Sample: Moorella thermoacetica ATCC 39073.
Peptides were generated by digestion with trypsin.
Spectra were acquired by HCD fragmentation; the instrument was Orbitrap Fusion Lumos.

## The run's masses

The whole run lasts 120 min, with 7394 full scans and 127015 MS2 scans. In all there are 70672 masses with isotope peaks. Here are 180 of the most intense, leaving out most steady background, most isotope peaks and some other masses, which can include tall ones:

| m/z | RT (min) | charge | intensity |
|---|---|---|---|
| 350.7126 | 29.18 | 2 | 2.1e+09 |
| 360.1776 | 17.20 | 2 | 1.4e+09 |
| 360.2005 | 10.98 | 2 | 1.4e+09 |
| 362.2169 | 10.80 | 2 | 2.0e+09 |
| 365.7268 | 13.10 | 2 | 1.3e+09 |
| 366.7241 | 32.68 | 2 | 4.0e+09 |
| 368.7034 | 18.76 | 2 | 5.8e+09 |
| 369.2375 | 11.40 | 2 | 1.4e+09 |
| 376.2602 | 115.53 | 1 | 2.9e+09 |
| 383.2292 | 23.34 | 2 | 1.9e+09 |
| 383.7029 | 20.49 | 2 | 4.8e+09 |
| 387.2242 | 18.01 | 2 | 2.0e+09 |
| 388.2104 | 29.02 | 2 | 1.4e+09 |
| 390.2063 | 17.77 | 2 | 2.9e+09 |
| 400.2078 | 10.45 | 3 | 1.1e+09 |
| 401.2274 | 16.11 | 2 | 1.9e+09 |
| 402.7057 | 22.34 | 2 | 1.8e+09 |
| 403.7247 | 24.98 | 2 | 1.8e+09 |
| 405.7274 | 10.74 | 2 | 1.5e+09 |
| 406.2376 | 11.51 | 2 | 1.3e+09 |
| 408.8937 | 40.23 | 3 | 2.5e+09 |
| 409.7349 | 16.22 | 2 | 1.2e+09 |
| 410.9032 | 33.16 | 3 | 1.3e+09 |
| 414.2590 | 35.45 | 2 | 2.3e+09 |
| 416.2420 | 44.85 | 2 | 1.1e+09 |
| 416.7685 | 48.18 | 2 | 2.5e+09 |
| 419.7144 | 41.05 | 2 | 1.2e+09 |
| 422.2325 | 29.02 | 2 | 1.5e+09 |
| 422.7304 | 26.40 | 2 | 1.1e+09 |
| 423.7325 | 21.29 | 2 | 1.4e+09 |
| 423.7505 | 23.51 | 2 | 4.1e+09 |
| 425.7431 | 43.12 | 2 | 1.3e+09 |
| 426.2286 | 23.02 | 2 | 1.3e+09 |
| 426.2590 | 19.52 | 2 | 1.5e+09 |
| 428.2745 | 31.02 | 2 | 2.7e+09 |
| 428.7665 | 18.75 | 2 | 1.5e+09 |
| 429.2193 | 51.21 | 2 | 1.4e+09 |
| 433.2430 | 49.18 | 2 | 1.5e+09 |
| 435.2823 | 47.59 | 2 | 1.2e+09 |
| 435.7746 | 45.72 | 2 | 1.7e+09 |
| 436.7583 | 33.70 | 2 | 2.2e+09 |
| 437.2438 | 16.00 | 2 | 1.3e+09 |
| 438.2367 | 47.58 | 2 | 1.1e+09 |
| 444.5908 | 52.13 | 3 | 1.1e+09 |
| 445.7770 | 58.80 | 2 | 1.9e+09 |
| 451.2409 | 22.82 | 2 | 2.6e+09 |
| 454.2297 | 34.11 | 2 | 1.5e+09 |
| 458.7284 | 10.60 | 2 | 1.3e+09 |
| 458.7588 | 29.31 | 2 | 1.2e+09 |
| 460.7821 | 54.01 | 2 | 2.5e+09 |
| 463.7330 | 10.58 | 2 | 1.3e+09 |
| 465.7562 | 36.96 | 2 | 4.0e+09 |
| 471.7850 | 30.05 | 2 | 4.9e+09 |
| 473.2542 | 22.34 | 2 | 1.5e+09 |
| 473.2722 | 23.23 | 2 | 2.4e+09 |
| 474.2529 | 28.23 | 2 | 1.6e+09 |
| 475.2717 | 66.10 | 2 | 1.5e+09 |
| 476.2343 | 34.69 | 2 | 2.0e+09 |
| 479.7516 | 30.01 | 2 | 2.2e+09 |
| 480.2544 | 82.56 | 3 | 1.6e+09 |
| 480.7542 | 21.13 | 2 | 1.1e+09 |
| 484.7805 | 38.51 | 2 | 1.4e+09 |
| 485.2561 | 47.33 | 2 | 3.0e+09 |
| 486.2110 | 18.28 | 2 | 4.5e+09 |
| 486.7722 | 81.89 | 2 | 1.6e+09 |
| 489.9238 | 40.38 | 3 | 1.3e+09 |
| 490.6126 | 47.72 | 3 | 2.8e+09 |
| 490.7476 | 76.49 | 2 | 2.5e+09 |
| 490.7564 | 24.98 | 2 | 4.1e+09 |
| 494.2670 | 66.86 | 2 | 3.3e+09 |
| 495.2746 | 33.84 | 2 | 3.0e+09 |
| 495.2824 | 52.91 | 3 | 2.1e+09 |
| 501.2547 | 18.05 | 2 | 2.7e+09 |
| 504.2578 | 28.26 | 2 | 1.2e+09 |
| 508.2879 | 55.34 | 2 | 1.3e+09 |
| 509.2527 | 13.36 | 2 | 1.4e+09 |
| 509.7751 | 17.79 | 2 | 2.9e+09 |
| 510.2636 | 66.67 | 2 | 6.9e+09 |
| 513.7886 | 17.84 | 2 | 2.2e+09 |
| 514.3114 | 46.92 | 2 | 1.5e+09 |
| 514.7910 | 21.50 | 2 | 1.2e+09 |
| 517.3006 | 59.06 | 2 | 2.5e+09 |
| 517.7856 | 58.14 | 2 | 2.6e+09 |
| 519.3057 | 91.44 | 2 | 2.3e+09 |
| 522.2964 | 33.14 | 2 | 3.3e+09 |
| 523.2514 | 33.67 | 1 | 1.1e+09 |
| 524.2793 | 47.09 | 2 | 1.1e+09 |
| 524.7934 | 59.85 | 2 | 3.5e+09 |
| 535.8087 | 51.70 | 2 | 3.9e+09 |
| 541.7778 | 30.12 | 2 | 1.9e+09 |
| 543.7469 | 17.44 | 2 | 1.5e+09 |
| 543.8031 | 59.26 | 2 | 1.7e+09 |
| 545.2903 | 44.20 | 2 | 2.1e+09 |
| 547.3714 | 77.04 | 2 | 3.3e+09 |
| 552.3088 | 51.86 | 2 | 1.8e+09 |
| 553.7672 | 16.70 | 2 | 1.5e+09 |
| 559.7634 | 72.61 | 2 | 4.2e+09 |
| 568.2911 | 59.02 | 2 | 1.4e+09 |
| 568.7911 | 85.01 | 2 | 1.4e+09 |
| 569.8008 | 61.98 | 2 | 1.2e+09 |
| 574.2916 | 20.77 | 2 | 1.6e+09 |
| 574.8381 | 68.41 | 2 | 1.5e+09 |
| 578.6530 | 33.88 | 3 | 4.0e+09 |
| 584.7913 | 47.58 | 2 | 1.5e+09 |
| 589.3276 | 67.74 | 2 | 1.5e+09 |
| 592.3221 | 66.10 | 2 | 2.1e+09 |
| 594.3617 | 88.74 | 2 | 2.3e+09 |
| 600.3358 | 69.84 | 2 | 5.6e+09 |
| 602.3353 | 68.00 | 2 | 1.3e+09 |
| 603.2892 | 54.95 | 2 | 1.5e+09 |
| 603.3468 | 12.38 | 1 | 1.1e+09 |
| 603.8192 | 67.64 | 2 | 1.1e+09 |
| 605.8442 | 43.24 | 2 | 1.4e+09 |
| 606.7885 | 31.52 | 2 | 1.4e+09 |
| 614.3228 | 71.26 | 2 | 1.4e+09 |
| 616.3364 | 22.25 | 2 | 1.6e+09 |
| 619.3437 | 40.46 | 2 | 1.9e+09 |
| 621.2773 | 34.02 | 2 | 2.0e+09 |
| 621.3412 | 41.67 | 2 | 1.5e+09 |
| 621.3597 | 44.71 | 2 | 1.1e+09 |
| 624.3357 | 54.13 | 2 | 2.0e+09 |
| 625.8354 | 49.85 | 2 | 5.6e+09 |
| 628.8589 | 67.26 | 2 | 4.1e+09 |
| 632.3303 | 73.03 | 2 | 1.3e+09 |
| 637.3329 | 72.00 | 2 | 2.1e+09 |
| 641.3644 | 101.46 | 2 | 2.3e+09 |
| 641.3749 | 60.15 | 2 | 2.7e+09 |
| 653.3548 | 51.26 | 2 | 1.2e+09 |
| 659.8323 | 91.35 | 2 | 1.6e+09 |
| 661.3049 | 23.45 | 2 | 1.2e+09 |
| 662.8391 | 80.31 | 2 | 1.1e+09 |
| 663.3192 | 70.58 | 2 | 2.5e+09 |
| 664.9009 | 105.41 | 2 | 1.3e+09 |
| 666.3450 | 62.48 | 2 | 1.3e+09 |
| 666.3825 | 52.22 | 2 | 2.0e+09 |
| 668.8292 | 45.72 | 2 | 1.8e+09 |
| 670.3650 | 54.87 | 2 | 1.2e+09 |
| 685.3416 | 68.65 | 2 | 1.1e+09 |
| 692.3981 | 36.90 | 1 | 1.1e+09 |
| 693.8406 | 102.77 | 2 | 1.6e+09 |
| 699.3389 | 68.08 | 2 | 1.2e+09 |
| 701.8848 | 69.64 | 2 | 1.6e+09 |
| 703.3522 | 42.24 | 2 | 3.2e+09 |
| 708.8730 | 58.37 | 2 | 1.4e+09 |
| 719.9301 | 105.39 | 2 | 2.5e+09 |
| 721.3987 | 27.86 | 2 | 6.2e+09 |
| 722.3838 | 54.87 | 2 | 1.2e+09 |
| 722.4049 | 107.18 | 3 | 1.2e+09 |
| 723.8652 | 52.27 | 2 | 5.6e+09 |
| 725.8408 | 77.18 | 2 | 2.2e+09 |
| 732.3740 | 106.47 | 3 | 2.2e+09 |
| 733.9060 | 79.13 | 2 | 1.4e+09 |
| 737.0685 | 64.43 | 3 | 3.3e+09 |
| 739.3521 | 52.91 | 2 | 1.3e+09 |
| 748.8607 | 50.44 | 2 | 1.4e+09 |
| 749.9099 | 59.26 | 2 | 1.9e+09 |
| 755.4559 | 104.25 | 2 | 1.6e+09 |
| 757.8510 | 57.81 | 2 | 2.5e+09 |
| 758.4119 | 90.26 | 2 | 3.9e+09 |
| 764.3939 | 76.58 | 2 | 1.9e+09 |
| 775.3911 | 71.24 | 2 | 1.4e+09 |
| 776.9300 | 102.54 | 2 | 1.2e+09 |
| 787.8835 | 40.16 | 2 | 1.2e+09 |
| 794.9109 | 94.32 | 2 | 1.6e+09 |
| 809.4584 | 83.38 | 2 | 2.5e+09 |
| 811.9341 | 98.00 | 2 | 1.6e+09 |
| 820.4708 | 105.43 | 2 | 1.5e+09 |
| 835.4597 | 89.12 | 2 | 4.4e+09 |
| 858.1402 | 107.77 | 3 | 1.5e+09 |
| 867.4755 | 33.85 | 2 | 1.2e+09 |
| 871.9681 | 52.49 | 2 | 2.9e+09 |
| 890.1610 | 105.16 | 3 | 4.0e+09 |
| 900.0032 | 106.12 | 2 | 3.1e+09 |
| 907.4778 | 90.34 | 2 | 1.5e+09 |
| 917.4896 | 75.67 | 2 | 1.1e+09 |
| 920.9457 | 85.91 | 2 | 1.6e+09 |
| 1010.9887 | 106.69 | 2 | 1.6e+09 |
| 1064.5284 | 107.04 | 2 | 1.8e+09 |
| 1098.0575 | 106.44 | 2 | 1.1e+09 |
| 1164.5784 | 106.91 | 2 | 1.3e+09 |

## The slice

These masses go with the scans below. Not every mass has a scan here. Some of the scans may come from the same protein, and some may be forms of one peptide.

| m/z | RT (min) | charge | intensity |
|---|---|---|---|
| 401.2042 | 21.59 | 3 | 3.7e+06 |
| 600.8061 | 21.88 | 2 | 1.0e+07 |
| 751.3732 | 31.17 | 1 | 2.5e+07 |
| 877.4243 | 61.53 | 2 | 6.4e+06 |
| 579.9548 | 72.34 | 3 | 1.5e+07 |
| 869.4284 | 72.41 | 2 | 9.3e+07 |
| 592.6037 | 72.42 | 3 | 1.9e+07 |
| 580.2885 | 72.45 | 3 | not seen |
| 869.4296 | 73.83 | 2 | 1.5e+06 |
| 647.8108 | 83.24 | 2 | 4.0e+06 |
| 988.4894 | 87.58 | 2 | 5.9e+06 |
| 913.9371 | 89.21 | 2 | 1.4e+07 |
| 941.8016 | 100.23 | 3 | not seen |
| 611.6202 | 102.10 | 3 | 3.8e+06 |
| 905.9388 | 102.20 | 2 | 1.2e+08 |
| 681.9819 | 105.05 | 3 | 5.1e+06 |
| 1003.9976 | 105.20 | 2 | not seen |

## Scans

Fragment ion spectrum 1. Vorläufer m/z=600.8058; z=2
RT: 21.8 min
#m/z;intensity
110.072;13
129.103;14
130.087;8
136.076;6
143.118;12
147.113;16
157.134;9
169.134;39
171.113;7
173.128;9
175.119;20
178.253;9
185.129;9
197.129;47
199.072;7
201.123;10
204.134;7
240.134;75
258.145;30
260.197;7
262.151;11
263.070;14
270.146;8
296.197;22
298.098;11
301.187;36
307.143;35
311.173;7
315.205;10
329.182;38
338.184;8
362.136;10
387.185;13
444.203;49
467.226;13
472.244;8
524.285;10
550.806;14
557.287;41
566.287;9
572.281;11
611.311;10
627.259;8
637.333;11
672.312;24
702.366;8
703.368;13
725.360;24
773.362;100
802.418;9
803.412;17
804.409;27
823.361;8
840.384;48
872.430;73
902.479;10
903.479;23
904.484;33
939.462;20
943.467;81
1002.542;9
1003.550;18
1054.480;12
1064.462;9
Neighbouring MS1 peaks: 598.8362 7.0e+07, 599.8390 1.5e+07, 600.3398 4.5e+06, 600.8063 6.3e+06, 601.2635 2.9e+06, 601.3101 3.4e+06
Fragment ions:
147.11 y1
307.14 y2
444.20 y3
557.29 y4
672.31 y5
773.36 y6
387.19 y6++
872.43 y7
943.47 y8
258.15 b3
329.18 b4
129.10 y1-H2O
130.09 y1-NH3
240.13 b3-H2O
311.17 b4-H2O
301.19 a4
143.12 int(AV-CO)
157.13 int(IA-CO)
171.11 int(AV)
173.13 int(SI-CO)
185.13 int(IA)
201.12 int(SI)
298.10 int(HC[Carbamidomethyl])
467.23 int(TDIH)
110.07 Imm-H
Candidate sequences:
- GSIAVTDIHC[Carbamidomethyl]K [0.99]
Source protein: Peptidase dimerization (Moth_1646, Q2RHZ1)
Likely also present: M[Oxidation]DVDNSSVYR (2+, m/z 601.26): y1 175.12, b2 263.07, y2 338.18, b3 362.14, y4 524.29, y5 611.31, y6 725.36, y7 840.38, y9 1054.48

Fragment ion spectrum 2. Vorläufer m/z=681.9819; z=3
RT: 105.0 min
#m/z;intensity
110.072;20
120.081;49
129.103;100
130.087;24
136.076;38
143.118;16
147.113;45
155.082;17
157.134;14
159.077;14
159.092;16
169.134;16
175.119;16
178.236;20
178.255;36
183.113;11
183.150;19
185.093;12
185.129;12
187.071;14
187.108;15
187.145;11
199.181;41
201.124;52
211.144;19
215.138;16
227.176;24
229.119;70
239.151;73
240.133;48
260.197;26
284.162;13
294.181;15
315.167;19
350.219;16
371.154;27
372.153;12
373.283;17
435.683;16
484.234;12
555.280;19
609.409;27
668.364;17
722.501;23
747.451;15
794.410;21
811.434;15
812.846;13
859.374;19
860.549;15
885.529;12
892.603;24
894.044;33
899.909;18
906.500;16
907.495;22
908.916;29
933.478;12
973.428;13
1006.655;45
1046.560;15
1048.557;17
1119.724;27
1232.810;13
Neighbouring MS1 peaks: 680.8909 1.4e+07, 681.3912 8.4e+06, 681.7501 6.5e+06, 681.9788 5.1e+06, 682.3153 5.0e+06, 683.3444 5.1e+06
Fragment ions: none made
Candidate sequences: not identified

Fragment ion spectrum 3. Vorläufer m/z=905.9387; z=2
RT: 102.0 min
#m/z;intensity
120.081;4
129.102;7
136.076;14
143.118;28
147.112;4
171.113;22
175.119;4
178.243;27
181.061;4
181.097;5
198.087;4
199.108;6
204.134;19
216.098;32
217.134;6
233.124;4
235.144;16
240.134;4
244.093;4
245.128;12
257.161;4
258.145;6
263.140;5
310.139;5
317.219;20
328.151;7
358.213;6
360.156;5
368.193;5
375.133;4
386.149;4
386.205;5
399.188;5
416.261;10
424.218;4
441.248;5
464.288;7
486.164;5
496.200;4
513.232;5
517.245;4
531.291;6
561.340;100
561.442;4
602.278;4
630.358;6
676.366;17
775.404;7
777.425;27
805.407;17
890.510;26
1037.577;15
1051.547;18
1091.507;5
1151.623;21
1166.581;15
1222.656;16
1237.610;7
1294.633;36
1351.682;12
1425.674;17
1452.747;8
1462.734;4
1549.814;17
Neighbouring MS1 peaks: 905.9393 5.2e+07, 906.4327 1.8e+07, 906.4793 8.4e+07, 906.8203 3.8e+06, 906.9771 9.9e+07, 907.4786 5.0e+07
Fragment ions:
147.11 y1
204.13 y2
317.22 y3
464.29 y4
561.34 y5
676.37 y6
805.41 y7
1051.55 y9
1166.58 y10
1237.61 y11
1294.63 y12
1425.67 y13
171.11 b2
258.15 b3
386.21 b4
517.25 b5
129.10 y1-H2O
240.13 b3-H2O
368.19 b4-H2O
143.12 a2
198.09 int(SQ-H2O)
216.10 int(SQ)
217.13 int(PF-CO)
244.09 int(GAD)
245.13 int(PF)
358.21 int(PFL)
360.16 int(DPF)
375.13 int(MGAD)
120.08 Imm-F
Candidate sequences:
- GISQMGADFVEDPFLGK [0.99]
Source protein: Peptidase dimerization (Moth_1646, Q2RHZ1)
Likely also present: YVPTEANFIFVDIQR (2+, m/z 906.47): y1 175.12, b2 263.14, y3 416.26, y4 531.29, y5 630.36, y6 777.43, y7 890.51, y8 1037.58, y9 1151.62, y10 1222.66, y12 1452.75

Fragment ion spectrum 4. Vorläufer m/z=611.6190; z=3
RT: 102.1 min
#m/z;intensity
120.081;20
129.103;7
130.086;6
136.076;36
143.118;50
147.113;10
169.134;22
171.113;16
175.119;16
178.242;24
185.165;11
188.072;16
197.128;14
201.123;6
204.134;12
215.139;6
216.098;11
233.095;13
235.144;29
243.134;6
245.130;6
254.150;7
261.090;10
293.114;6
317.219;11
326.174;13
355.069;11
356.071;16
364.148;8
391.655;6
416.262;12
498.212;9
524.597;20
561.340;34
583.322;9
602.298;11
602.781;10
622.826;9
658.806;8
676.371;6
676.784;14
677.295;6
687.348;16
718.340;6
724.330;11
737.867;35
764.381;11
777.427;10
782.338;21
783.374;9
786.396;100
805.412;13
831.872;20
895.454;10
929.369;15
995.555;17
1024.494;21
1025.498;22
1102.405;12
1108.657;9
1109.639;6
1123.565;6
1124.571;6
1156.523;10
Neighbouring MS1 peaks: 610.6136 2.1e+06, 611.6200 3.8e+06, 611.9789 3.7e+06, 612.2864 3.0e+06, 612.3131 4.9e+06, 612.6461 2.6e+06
Against scan 3, the neutral mass is about 21.97 Da heavier. Shared peaks include scan 3's b2, y1, y2, y3, y5, y6 and y7.
Fragment ions:
147.11 y1
204.13 y2
317.22 y3
561.34 y5
676.37 y6
805.41 y7
658.81 y12++
724.33 y13++
831.87 y15++
171.11 b2
129.10 y1-H2O
130.09 y1-NH3
143.12 a2
120.08 Imm-F
Candidate sequences:
- GISQMGADFVEDPFLGK and a sodium ion in place of a proton (+21.982 Da), position not fixed by the fragments [0.90]
Source protein: Peptidase dimerization (Moth_1646, Q2RHZ1)

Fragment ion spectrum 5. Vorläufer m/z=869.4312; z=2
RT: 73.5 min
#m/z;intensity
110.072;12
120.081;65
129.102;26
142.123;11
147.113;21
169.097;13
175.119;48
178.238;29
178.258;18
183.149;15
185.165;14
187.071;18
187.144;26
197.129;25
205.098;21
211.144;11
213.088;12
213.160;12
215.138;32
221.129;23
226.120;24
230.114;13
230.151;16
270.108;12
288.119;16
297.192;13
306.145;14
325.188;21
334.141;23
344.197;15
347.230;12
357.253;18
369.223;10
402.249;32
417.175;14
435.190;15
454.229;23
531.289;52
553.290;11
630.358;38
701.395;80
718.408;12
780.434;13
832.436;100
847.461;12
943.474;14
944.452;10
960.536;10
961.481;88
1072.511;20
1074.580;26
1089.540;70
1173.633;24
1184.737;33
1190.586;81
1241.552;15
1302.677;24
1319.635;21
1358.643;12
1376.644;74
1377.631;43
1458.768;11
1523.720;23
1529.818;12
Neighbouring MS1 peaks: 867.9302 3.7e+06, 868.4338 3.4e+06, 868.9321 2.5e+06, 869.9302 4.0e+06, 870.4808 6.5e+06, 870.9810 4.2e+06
Fragment ions:
175.12 y1
402.25 y3
531.29 y4
630.36 y5
701.40 y6
832.44 y7
961.48 y8
1089.54 y9
1190.59 y10
1319.64 y11
1376.64 y12
1523.72 y13
215.14 b2
943.47 y8-H2O
944.45 y8-NH3
1072.51 y9-NH3
1358.64 y12-H2O
197.13 b2-H2O
344.20 b3-H2O
187.14 a2
187.07 int(GE)
205.10 int(FG)
230.11 int(TQ)
270.11 int(GET-H2O)
288.12 int(GET)
306.15 int(TFG)
334.14 int(FGE)
435.19 int(TFGE)
120.08 Imm-F
Candidate sequences:
- LTFGETQEMAVEQVR [0.99]
Source protein: Peptidase dimerization (Moth_1646, Q2RHZ1)

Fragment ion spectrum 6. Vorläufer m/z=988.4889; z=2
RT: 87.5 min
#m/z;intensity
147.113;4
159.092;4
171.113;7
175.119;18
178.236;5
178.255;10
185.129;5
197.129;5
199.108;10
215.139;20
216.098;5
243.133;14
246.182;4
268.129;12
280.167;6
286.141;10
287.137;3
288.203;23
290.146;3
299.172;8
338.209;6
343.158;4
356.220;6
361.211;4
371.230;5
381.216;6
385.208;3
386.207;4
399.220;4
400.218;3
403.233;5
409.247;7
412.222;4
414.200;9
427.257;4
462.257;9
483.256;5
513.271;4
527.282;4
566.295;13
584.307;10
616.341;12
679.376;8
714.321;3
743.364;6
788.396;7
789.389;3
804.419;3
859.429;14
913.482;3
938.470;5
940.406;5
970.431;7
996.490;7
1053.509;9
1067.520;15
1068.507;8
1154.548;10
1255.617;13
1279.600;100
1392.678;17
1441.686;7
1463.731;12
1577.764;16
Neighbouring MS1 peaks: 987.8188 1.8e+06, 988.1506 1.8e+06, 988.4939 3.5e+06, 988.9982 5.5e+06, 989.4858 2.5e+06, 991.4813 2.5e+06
Fragment ions:
175.12 y1
290.15 y2
403.23 y3
566.30 y4
679.38 y5
938.47 y7
1067.52 y8
1279.60 y10
1392.68 y11
1463.73 y12
1577.76 y13
789.39 y13++
199.11 b2
286.14 b3
399.22 b4
513.27 b5
584.31 b6
386.21 y3-NH3
268.13 b3-H2O
381.22 b4-H2O
171.11 a2
371.23 a4
185.13 int(AL)
299.17 int(INA)
412.22 int(PSIN)
483.26 int(PSINA)
Candidate sequences:
- TPSINALPDEC[Carbamidomethyl]VIYIDR [0.90]
Source protein: Peptidase dimerization (Moth_1646, Q2RHZ1)

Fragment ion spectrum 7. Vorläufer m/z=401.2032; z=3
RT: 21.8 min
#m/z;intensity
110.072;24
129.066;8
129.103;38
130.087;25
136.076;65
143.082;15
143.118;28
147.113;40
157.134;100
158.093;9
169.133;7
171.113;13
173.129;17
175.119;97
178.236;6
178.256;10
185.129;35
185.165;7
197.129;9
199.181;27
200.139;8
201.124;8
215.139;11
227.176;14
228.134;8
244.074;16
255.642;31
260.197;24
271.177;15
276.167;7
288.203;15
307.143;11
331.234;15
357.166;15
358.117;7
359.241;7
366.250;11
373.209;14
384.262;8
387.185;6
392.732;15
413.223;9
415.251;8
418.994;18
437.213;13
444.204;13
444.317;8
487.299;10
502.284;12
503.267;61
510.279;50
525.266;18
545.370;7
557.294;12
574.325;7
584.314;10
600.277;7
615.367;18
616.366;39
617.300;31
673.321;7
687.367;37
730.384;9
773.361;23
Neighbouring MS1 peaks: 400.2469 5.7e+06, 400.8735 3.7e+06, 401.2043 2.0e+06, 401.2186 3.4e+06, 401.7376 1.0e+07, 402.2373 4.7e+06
Fragment ions:
147.11 y1
307.14 y2
444.20 y3
557.29 y4
773.36 y6
387.19 y6++
129.10 y1-H2O
130.09 y1-NH3
110.07 Imm-H
Candidate sequences:
- GSIAVTDIHC[Carbamidomethyl]K via the M+1 peak [0.50]
- another sequence or form [0.50]
Source protein: Peptidase dimerization (Moth_1646, Q2RHZ1), if the peptide is right

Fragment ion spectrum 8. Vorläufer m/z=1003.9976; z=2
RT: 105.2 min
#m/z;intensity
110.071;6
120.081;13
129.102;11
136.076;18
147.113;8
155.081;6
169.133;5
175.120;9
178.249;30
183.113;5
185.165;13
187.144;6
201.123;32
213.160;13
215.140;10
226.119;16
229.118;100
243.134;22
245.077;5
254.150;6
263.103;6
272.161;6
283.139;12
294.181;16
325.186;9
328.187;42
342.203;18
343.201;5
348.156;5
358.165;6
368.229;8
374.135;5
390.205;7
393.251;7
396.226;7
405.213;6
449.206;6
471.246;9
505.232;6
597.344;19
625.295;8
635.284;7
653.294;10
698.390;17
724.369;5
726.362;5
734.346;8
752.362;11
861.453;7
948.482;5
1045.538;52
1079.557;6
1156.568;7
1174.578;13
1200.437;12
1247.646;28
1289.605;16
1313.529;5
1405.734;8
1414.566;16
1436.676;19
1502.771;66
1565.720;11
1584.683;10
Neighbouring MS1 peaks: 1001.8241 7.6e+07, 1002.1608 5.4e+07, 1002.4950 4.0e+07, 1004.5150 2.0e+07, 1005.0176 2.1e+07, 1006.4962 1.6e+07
Fragment ions:
147.11 y1
294.18 y2
393.25 y3
597.34 y5
698.39 y6
861.45 y7
948.48 y8
1045.54 y9
1174.58 y10
1289.61 y11
1436.68 y12
1565.72 y13
229.12 b2
328.19 b3
129.10 y1-H2O
1156.57 y10-H2O
201.12 a2
185.17 int(VL-CO)
213.16 int(VL)
215.14 int(LE-CO)
243.13 int(LE)
245.08 int(DE)
263.10 int(FD)
342.20 int(EVL)
348.16 int(PSY)
390.21 int(LEF)
405.21 int(TGFV)
449.21 int(PSYT)
471.25 int(EVLE)
505.23 int(LEFD)
653.29 int(PSYTGF)
120.08 Imm-F
136.08 Imm-Y
Candidate sequences:
- VEVLEFDEPSYTGFVFK via the M+1 peak [0.99]
Source protein: Peptidase dimerization (Moth_1646, Q2RHZ1)

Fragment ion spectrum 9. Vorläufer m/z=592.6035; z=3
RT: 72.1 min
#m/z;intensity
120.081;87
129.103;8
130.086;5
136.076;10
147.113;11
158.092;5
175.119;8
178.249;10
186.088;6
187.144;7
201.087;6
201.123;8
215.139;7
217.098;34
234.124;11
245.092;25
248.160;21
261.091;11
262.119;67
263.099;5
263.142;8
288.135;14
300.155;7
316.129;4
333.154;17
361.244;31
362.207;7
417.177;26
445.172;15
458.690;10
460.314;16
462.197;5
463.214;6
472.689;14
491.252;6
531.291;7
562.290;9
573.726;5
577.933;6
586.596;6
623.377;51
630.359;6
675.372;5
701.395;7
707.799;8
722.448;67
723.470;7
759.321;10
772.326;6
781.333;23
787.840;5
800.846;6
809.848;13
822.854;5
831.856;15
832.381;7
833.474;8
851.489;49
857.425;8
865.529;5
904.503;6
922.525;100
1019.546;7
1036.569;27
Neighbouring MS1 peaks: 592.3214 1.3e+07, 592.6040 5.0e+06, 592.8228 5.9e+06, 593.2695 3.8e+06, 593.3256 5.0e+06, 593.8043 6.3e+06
Against scan 5, the neutral mass is about 37.94 Da heavier. Recurring here: that scan's b2, y1, y4, y5 and y6.
Fragment ions:
175.12 y1
531.29 y4
630.36 y5
701.40 y6
707.80 y12++
781.33 y13++
831.86 y14++
215.14 b2
362.21 b3
158.09 y1-NH3
772.33 y13-H2O++
822.85 y14-H2O++
187.14 a2
586.60 prec-H2O+++
120.08 Imm-F
Candidate sequences:
- LTFGETQEMAVEQVR plus a calcium ion in place of two protons (+37.947 Da), site not determined [0.75]
- another sequence or form [0.25]
Source protein: Peptidase dimerization (Moth_1646, Q2RHZ1), if the peptide is right

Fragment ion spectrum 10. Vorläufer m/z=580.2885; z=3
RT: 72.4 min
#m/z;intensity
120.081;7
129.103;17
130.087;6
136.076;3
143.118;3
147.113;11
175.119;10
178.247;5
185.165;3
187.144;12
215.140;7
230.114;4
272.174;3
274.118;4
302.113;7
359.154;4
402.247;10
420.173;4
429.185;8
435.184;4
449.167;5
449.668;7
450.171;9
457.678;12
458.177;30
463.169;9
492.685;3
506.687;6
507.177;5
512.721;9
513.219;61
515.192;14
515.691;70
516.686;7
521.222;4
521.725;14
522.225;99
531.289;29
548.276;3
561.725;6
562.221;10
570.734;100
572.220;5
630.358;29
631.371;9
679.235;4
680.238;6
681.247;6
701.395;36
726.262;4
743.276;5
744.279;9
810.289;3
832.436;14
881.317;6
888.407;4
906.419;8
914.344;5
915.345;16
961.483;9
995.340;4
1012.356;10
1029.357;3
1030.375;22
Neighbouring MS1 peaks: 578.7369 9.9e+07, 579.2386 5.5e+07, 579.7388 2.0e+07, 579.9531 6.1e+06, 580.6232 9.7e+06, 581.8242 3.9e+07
Fragment ions:
175.12 y1
402.25 y3
531.29 y4
630.36 y5
701.40 y6
832.44 y7
961.48 y8
215.14 b2
548.28 b5
906.42 b8
888.41 b8-H2O
187.14 a2
359.15 int(ETQ)
120.08 Imm-F
Candidate sequences:
- LTFGETQEMAVEQVR via the M+1 peak [0.99]
Source protein: Peptidase dimerization (Moth_1646, Q2RHZ1)

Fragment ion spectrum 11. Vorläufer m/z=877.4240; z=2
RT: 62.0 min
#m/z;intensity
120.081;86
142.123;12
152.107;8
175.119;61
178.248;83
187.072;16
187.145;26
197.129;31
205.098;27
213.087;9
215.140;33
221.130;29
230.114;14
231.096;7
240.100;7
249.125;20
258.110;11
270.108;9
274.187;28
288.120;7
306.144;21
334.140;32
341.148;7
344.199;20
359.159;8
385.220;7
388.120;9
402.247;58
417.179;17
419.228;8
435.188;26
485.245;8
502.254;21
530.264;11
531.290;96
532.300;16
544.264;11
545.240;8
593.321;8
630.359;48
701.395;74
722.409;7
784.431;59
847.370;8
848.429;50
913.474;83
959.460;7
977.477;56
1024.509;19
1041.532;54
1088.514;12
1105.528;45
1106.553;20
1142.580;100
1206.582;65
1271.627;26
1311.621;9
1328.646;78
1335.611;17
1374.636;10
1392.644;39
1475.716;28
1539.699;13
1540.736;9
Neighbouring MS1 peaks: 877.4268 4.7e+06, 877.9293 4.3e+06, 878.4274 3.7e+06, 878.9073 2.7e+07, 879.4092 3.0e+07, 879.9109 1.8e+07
Against scan 5, the neutral mass is about 15.99 Da heavier. The peaks in common include that scan's b2, y1, y3, y4, y5 and y6. Moved by the same mass: that scan's y7 to 848.43, y8 to 977.48, y9 to 1105.53, y10 to 1206.58, y11 to 1335.61.
Fragment ions:
175.12 y1
274.19 y2
402.25 y3
531.29 y4
630.36 y5
701.40 y6
848.43 y7
977.48 y8
1105.53 y9
1206.58 y10
1335.61 y11
1392.64 y12
1539.70 y13
215.14 b2
419.23 b4
385.22 y3-NH3
784.43 y7-CH4SO
913.47 y8-CH4SO
959.46 y8-H2O
1041.53 y9-CH4SO
1088.51 y9-NH3
544.26 y9-H2O++
1142.58 y10-CH4SO
1271.63 y11-CH4SO
1328.65 y12-CH4SO
1374.64 y12-H2O
1475.72 y13-CH4SO
197.13 b2-H2O
344.20 b3-H2O
530.26 b5-H2O
187.15 a2
187.07 int(GE)
205.10 int(FG)
213.09 int(ET-H2O)
221.13 int(TF-CO)
230.11 int(TQ)
231.10 int(ET)
240.10 int(QE-H2O)
249.13 int(TF)
258.11 int(QE)
270.11 int(GET-H2O)
288.12 int(GET)
306.14 int(TFG)
334.14 int(FGE)
341.15 int(ETQ-H2O)
359.16 int(ETQ)
435.19 int(TFGE)
120.08 Imm-F
Candidate sequences:
- LTFGETQEM[Oxidation]AVEQVR [0.99]
Source protein: Peptidase dimerization (Moth_1646, Q2RHZ1)

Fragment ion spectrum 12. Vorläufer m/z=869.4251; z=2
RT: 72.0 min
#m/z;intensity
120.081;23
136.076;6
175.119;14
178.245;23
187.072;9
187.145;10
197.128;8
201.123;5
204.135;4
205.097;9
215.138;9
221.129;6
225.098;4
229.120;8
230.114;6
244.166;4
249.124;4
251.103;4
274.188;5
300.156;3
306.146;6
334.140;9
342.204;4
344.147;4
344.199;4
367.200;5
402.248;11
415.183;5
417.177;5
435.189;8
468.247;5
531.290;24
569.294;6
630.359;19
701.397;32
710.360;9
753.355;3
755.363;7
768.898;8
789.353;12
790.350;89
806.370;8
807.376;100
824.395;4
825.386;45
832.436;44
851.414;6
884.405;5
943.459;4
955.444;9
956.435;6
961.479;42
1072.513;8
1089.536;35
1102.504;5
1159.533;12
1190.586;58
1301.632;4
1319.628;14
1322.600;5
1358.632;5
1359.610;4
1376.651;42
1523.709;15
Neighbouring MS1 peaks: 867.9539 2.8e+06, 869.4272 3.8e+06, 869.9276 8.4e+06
The same precursor as scan 5, but 2 min earlier. Recurring here: that scan's y6, y7, y8, y9, y10, y11, y12 and y13.
Fragment ions:
175.12 y1
274.19 y2
402.25 y3
531.29 y4
630.36 y5
701.40 y6
832.44 y7
961.48 y8
1089.54 y9
1190.59 y10
1319.63 y11
1376.65 y12
1523.71 y13
215.14 b2
1072.51 y9-NH3
1358.63 y12-H2O
753.36 y13-H2O++
197.13 b2-H2O
344.20 b3-H2O
187.15 a2
187.07 int(GE)
201.12 int(VE-CO)
205.10 int(FG)
221.13 int(TF-CO)
229.12 int(VE)
230.11 int(TQ)
249.12 int(TF)
300.16 int(AVE)
306.15 int(TFG)
334.14 int(FGE)
435.19 int(TFGE)
120.08 Imm-F
Candidate sequences:
- LTFGETQEMAVEQVR [0.99]
Source protein: Peptidase dimerization (Moth_1646, Q2RHZ1)

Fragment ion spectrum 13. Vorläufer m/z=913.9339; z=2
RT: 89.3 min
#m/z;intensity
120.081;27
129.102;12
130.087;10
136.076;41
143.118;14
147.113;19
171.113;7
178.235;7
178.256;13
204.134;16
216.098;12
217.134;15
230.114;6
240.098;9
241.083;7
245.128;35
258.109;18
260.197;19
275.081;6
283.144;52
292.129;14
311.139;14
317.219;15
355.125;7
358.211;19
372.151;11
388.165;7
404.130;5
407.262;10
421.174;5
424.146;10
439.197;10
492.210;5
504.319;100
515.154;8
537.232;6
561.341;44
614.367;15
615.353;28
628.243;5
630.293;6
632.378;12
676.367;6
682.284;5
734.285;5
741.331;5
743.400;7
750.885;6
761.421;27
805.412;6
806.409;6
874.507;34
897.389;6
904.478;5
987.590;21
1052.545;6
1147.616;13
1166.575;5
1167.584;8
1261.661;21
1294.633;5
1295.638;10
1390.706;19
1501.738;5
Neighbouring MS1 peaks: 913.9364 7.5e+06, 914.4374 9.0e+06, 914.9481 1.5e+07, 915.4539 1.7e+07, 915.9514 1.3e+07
Against scan 3, the neutral mass is about 15.99 Da heavier. The peaks in common include that scan's y1, y2, y3, y5, y6, y7, y10 and y12.
Fragment ions:
147.11 y1
204.13 y2
317.22 y3
561.34 y5
676.37 y6
805.41 y7
904.48 y8
1166.58 y10
1294.63 y12
171.11 b2
129.10 y1-H2O
130.09 y1-NH3
143.12 a2
120.08 Imm-F
Candidate sequences:
- GISQM[Oxidation]GADFVEDPFLGK [0.99]
Source protein: Peptidase dimerization (Moth_1646, Q2RHZ1)

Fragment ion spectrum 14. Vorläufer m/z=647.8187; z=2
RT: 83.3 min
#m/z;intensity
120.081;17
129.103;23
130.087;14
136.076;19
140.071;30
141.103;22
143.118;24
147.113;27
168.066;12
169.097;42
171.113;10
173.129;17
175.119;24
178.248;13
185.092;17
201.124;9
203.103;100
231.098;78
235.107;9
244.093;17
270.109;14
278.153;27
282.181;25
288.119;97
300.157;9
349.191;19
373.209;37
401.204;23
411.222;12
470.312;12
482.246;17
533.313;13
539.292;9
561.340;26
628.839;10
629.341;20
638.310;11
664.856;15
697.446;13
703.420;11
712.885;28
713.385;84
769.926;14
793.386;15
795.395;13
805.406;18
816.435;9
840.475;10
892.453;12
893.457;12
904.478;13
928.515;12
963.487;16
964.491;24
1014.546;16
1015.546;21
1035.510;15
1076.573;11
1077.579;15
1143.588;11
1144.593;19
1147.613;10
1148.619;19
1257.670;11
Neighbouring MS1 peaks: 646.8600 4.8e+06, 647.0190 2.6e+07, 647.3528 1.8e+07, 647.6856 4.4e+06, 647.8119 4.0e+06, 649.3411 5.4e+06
Relative to scan 3, the neutral mass is about 516.24 Da lighter. Shared peaks include that scan's y1, y5 and y7.
Fragment ions:
147.11 y1
561.34 y5
805.41 y7
904.48 y8
244.09 b3
129.10 y1-H2O
130.09 y1-NH3
120.08 Imm-F
Candidate sequences:
- GADFVEDPFLGK [0.85]
- another sequence or form [0.15]
Source protein: Peptidase dimerization (Moth_1646, Q2RHZ1)

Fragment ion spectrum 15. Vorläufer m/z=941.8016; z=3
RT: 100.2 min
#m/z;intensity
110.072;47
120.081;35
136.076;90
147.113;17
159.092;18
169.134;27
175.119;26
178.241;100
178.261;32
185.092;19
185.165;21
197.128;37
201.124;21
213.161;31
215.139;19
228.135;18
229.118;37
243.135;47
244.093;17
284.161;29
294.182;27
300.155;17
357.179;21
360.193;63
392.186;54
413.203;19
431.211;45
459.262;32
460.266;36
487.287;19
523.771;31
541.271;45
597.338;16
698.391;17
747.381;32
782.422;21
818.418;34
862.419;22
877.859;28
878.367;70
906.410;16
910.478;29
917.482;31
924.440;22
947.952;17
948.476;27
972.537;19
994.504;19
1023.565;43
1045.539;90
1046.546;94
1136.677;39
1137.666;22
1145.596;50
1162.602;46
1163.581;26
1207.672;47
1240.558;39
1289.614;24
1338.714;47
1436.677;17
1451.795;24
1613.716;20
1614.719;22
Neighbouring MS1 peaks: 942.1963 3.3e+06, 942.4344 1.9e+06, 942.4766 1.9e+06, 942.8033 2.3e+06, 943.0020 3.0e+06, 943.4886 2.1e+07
Fragment ions:
147.11 y1
294.18 y2
197.13 y3++
597.34 y5
698.39 y6
948.48 y8
1045.54 y9
1289.61 y11
1436.68 y12
300.16 b3
818.42 b8
917.48 b9
1046.55 b10
523.77 b10++
1145.60 b11
994.50 y17-H2O++
110.07 Imm-H
120.08 Imm-F
136.08 Imm-Y
Candidate sequences:
- VAEPHGGK[Acetyl]VEVLEFDEPSYTGFVFK [0.90]
Source protein: Peptidase dimerization (Moth_1646, Q2RHZ1)

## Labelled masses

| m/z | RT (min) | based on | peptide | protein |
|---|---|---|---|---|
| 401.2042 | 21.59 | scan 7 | GSIAVTDIHC[Carbamidomethyl]K via the M+1 peak (uncertain) | Peptidase dimerization (Q2RHZ1), if the peptide is right |
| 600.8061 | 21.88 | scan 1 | GSIAVTDIHC[Carbamidomethyl]K | Peptidase dimerization (Q2RHZ1) |
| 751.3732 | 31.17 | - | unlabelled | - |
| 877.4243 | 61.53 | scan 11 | LTFGETQEM[Oxidation]AVEQVR | Peptidase dimerization (Q2RHZ1) |
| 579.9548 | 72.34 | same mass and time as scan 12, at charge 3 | LTFGETQEMAVEQVR | Peptidase dimerization (Q2RHZ1) |
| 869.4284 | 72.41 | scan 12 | LTFGETQEMAVEQVR | Peptidase dimerization (Q2RHZ1) |
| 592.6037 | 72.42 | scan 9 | LTFGETQEMAVEQVR, carrying a calcium ion in place of two protons (+37.947 Da) at an undetermined site (uncertain) | Peptidase dimerization (Q2RHZ1), if the peptide is right |
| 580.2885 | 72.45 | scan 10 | LTFGETQEMAVEQVR via the M+1 peak | Peptidase dimerization (Q2RHZ1) |
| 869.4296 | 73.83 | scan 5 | LTFGETQEMAVEQVR | Peptidase dimerization (Q2RHZ1) |
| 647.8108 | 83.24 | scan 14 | GADFVEDPFLGK | Peptidase dimerization (Q2RHZ1) |
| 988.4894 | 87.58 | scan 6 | TPSINALPDEC[Carbamidomethyl]VIYIDR | Peptidase dimerization (Q2RHZ1) |
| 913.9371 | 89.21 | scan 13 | GISQM[Oxidation]GADFVEDPFLGK | Peptidase dimerization (Q2RHZ1) |
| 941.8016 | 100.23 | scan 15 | VAEPHGGK[Acetyl]VEVLEFDEPSYTGFVFK | Peptidase dimerization (Q2RHZ1) |
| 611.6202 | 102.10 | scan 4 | GISQMGADFVEDPFLGK with a sodium ion in place of a proton (+21.982 Da); the site is not settled | Peptidase dimerization (Q2RHZ1) |
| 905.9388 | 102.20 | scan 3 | GISQMGADFVEDPFLGK | Peptidase dimerization (Q2RHZ1) |
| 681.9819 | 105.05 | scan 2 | unlabelled | - |
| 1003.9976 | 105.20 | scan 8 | VEVLEFDEPSYTGFVFK via the M+1 peak | Peptidase dimerization (Q2RHZ1) |

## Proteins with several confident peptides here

- Scans 1, 3, 4, 5, 6, 8, 10, 11, 12, 13, 14 and 15: 7 peptides of Peptidase dimerization (Moth_1646, Q2RHZ1). These scans cover residues 218-262, 264-278 and 280-304 of its 401 residues. Scans 7 and 9 may belong here too.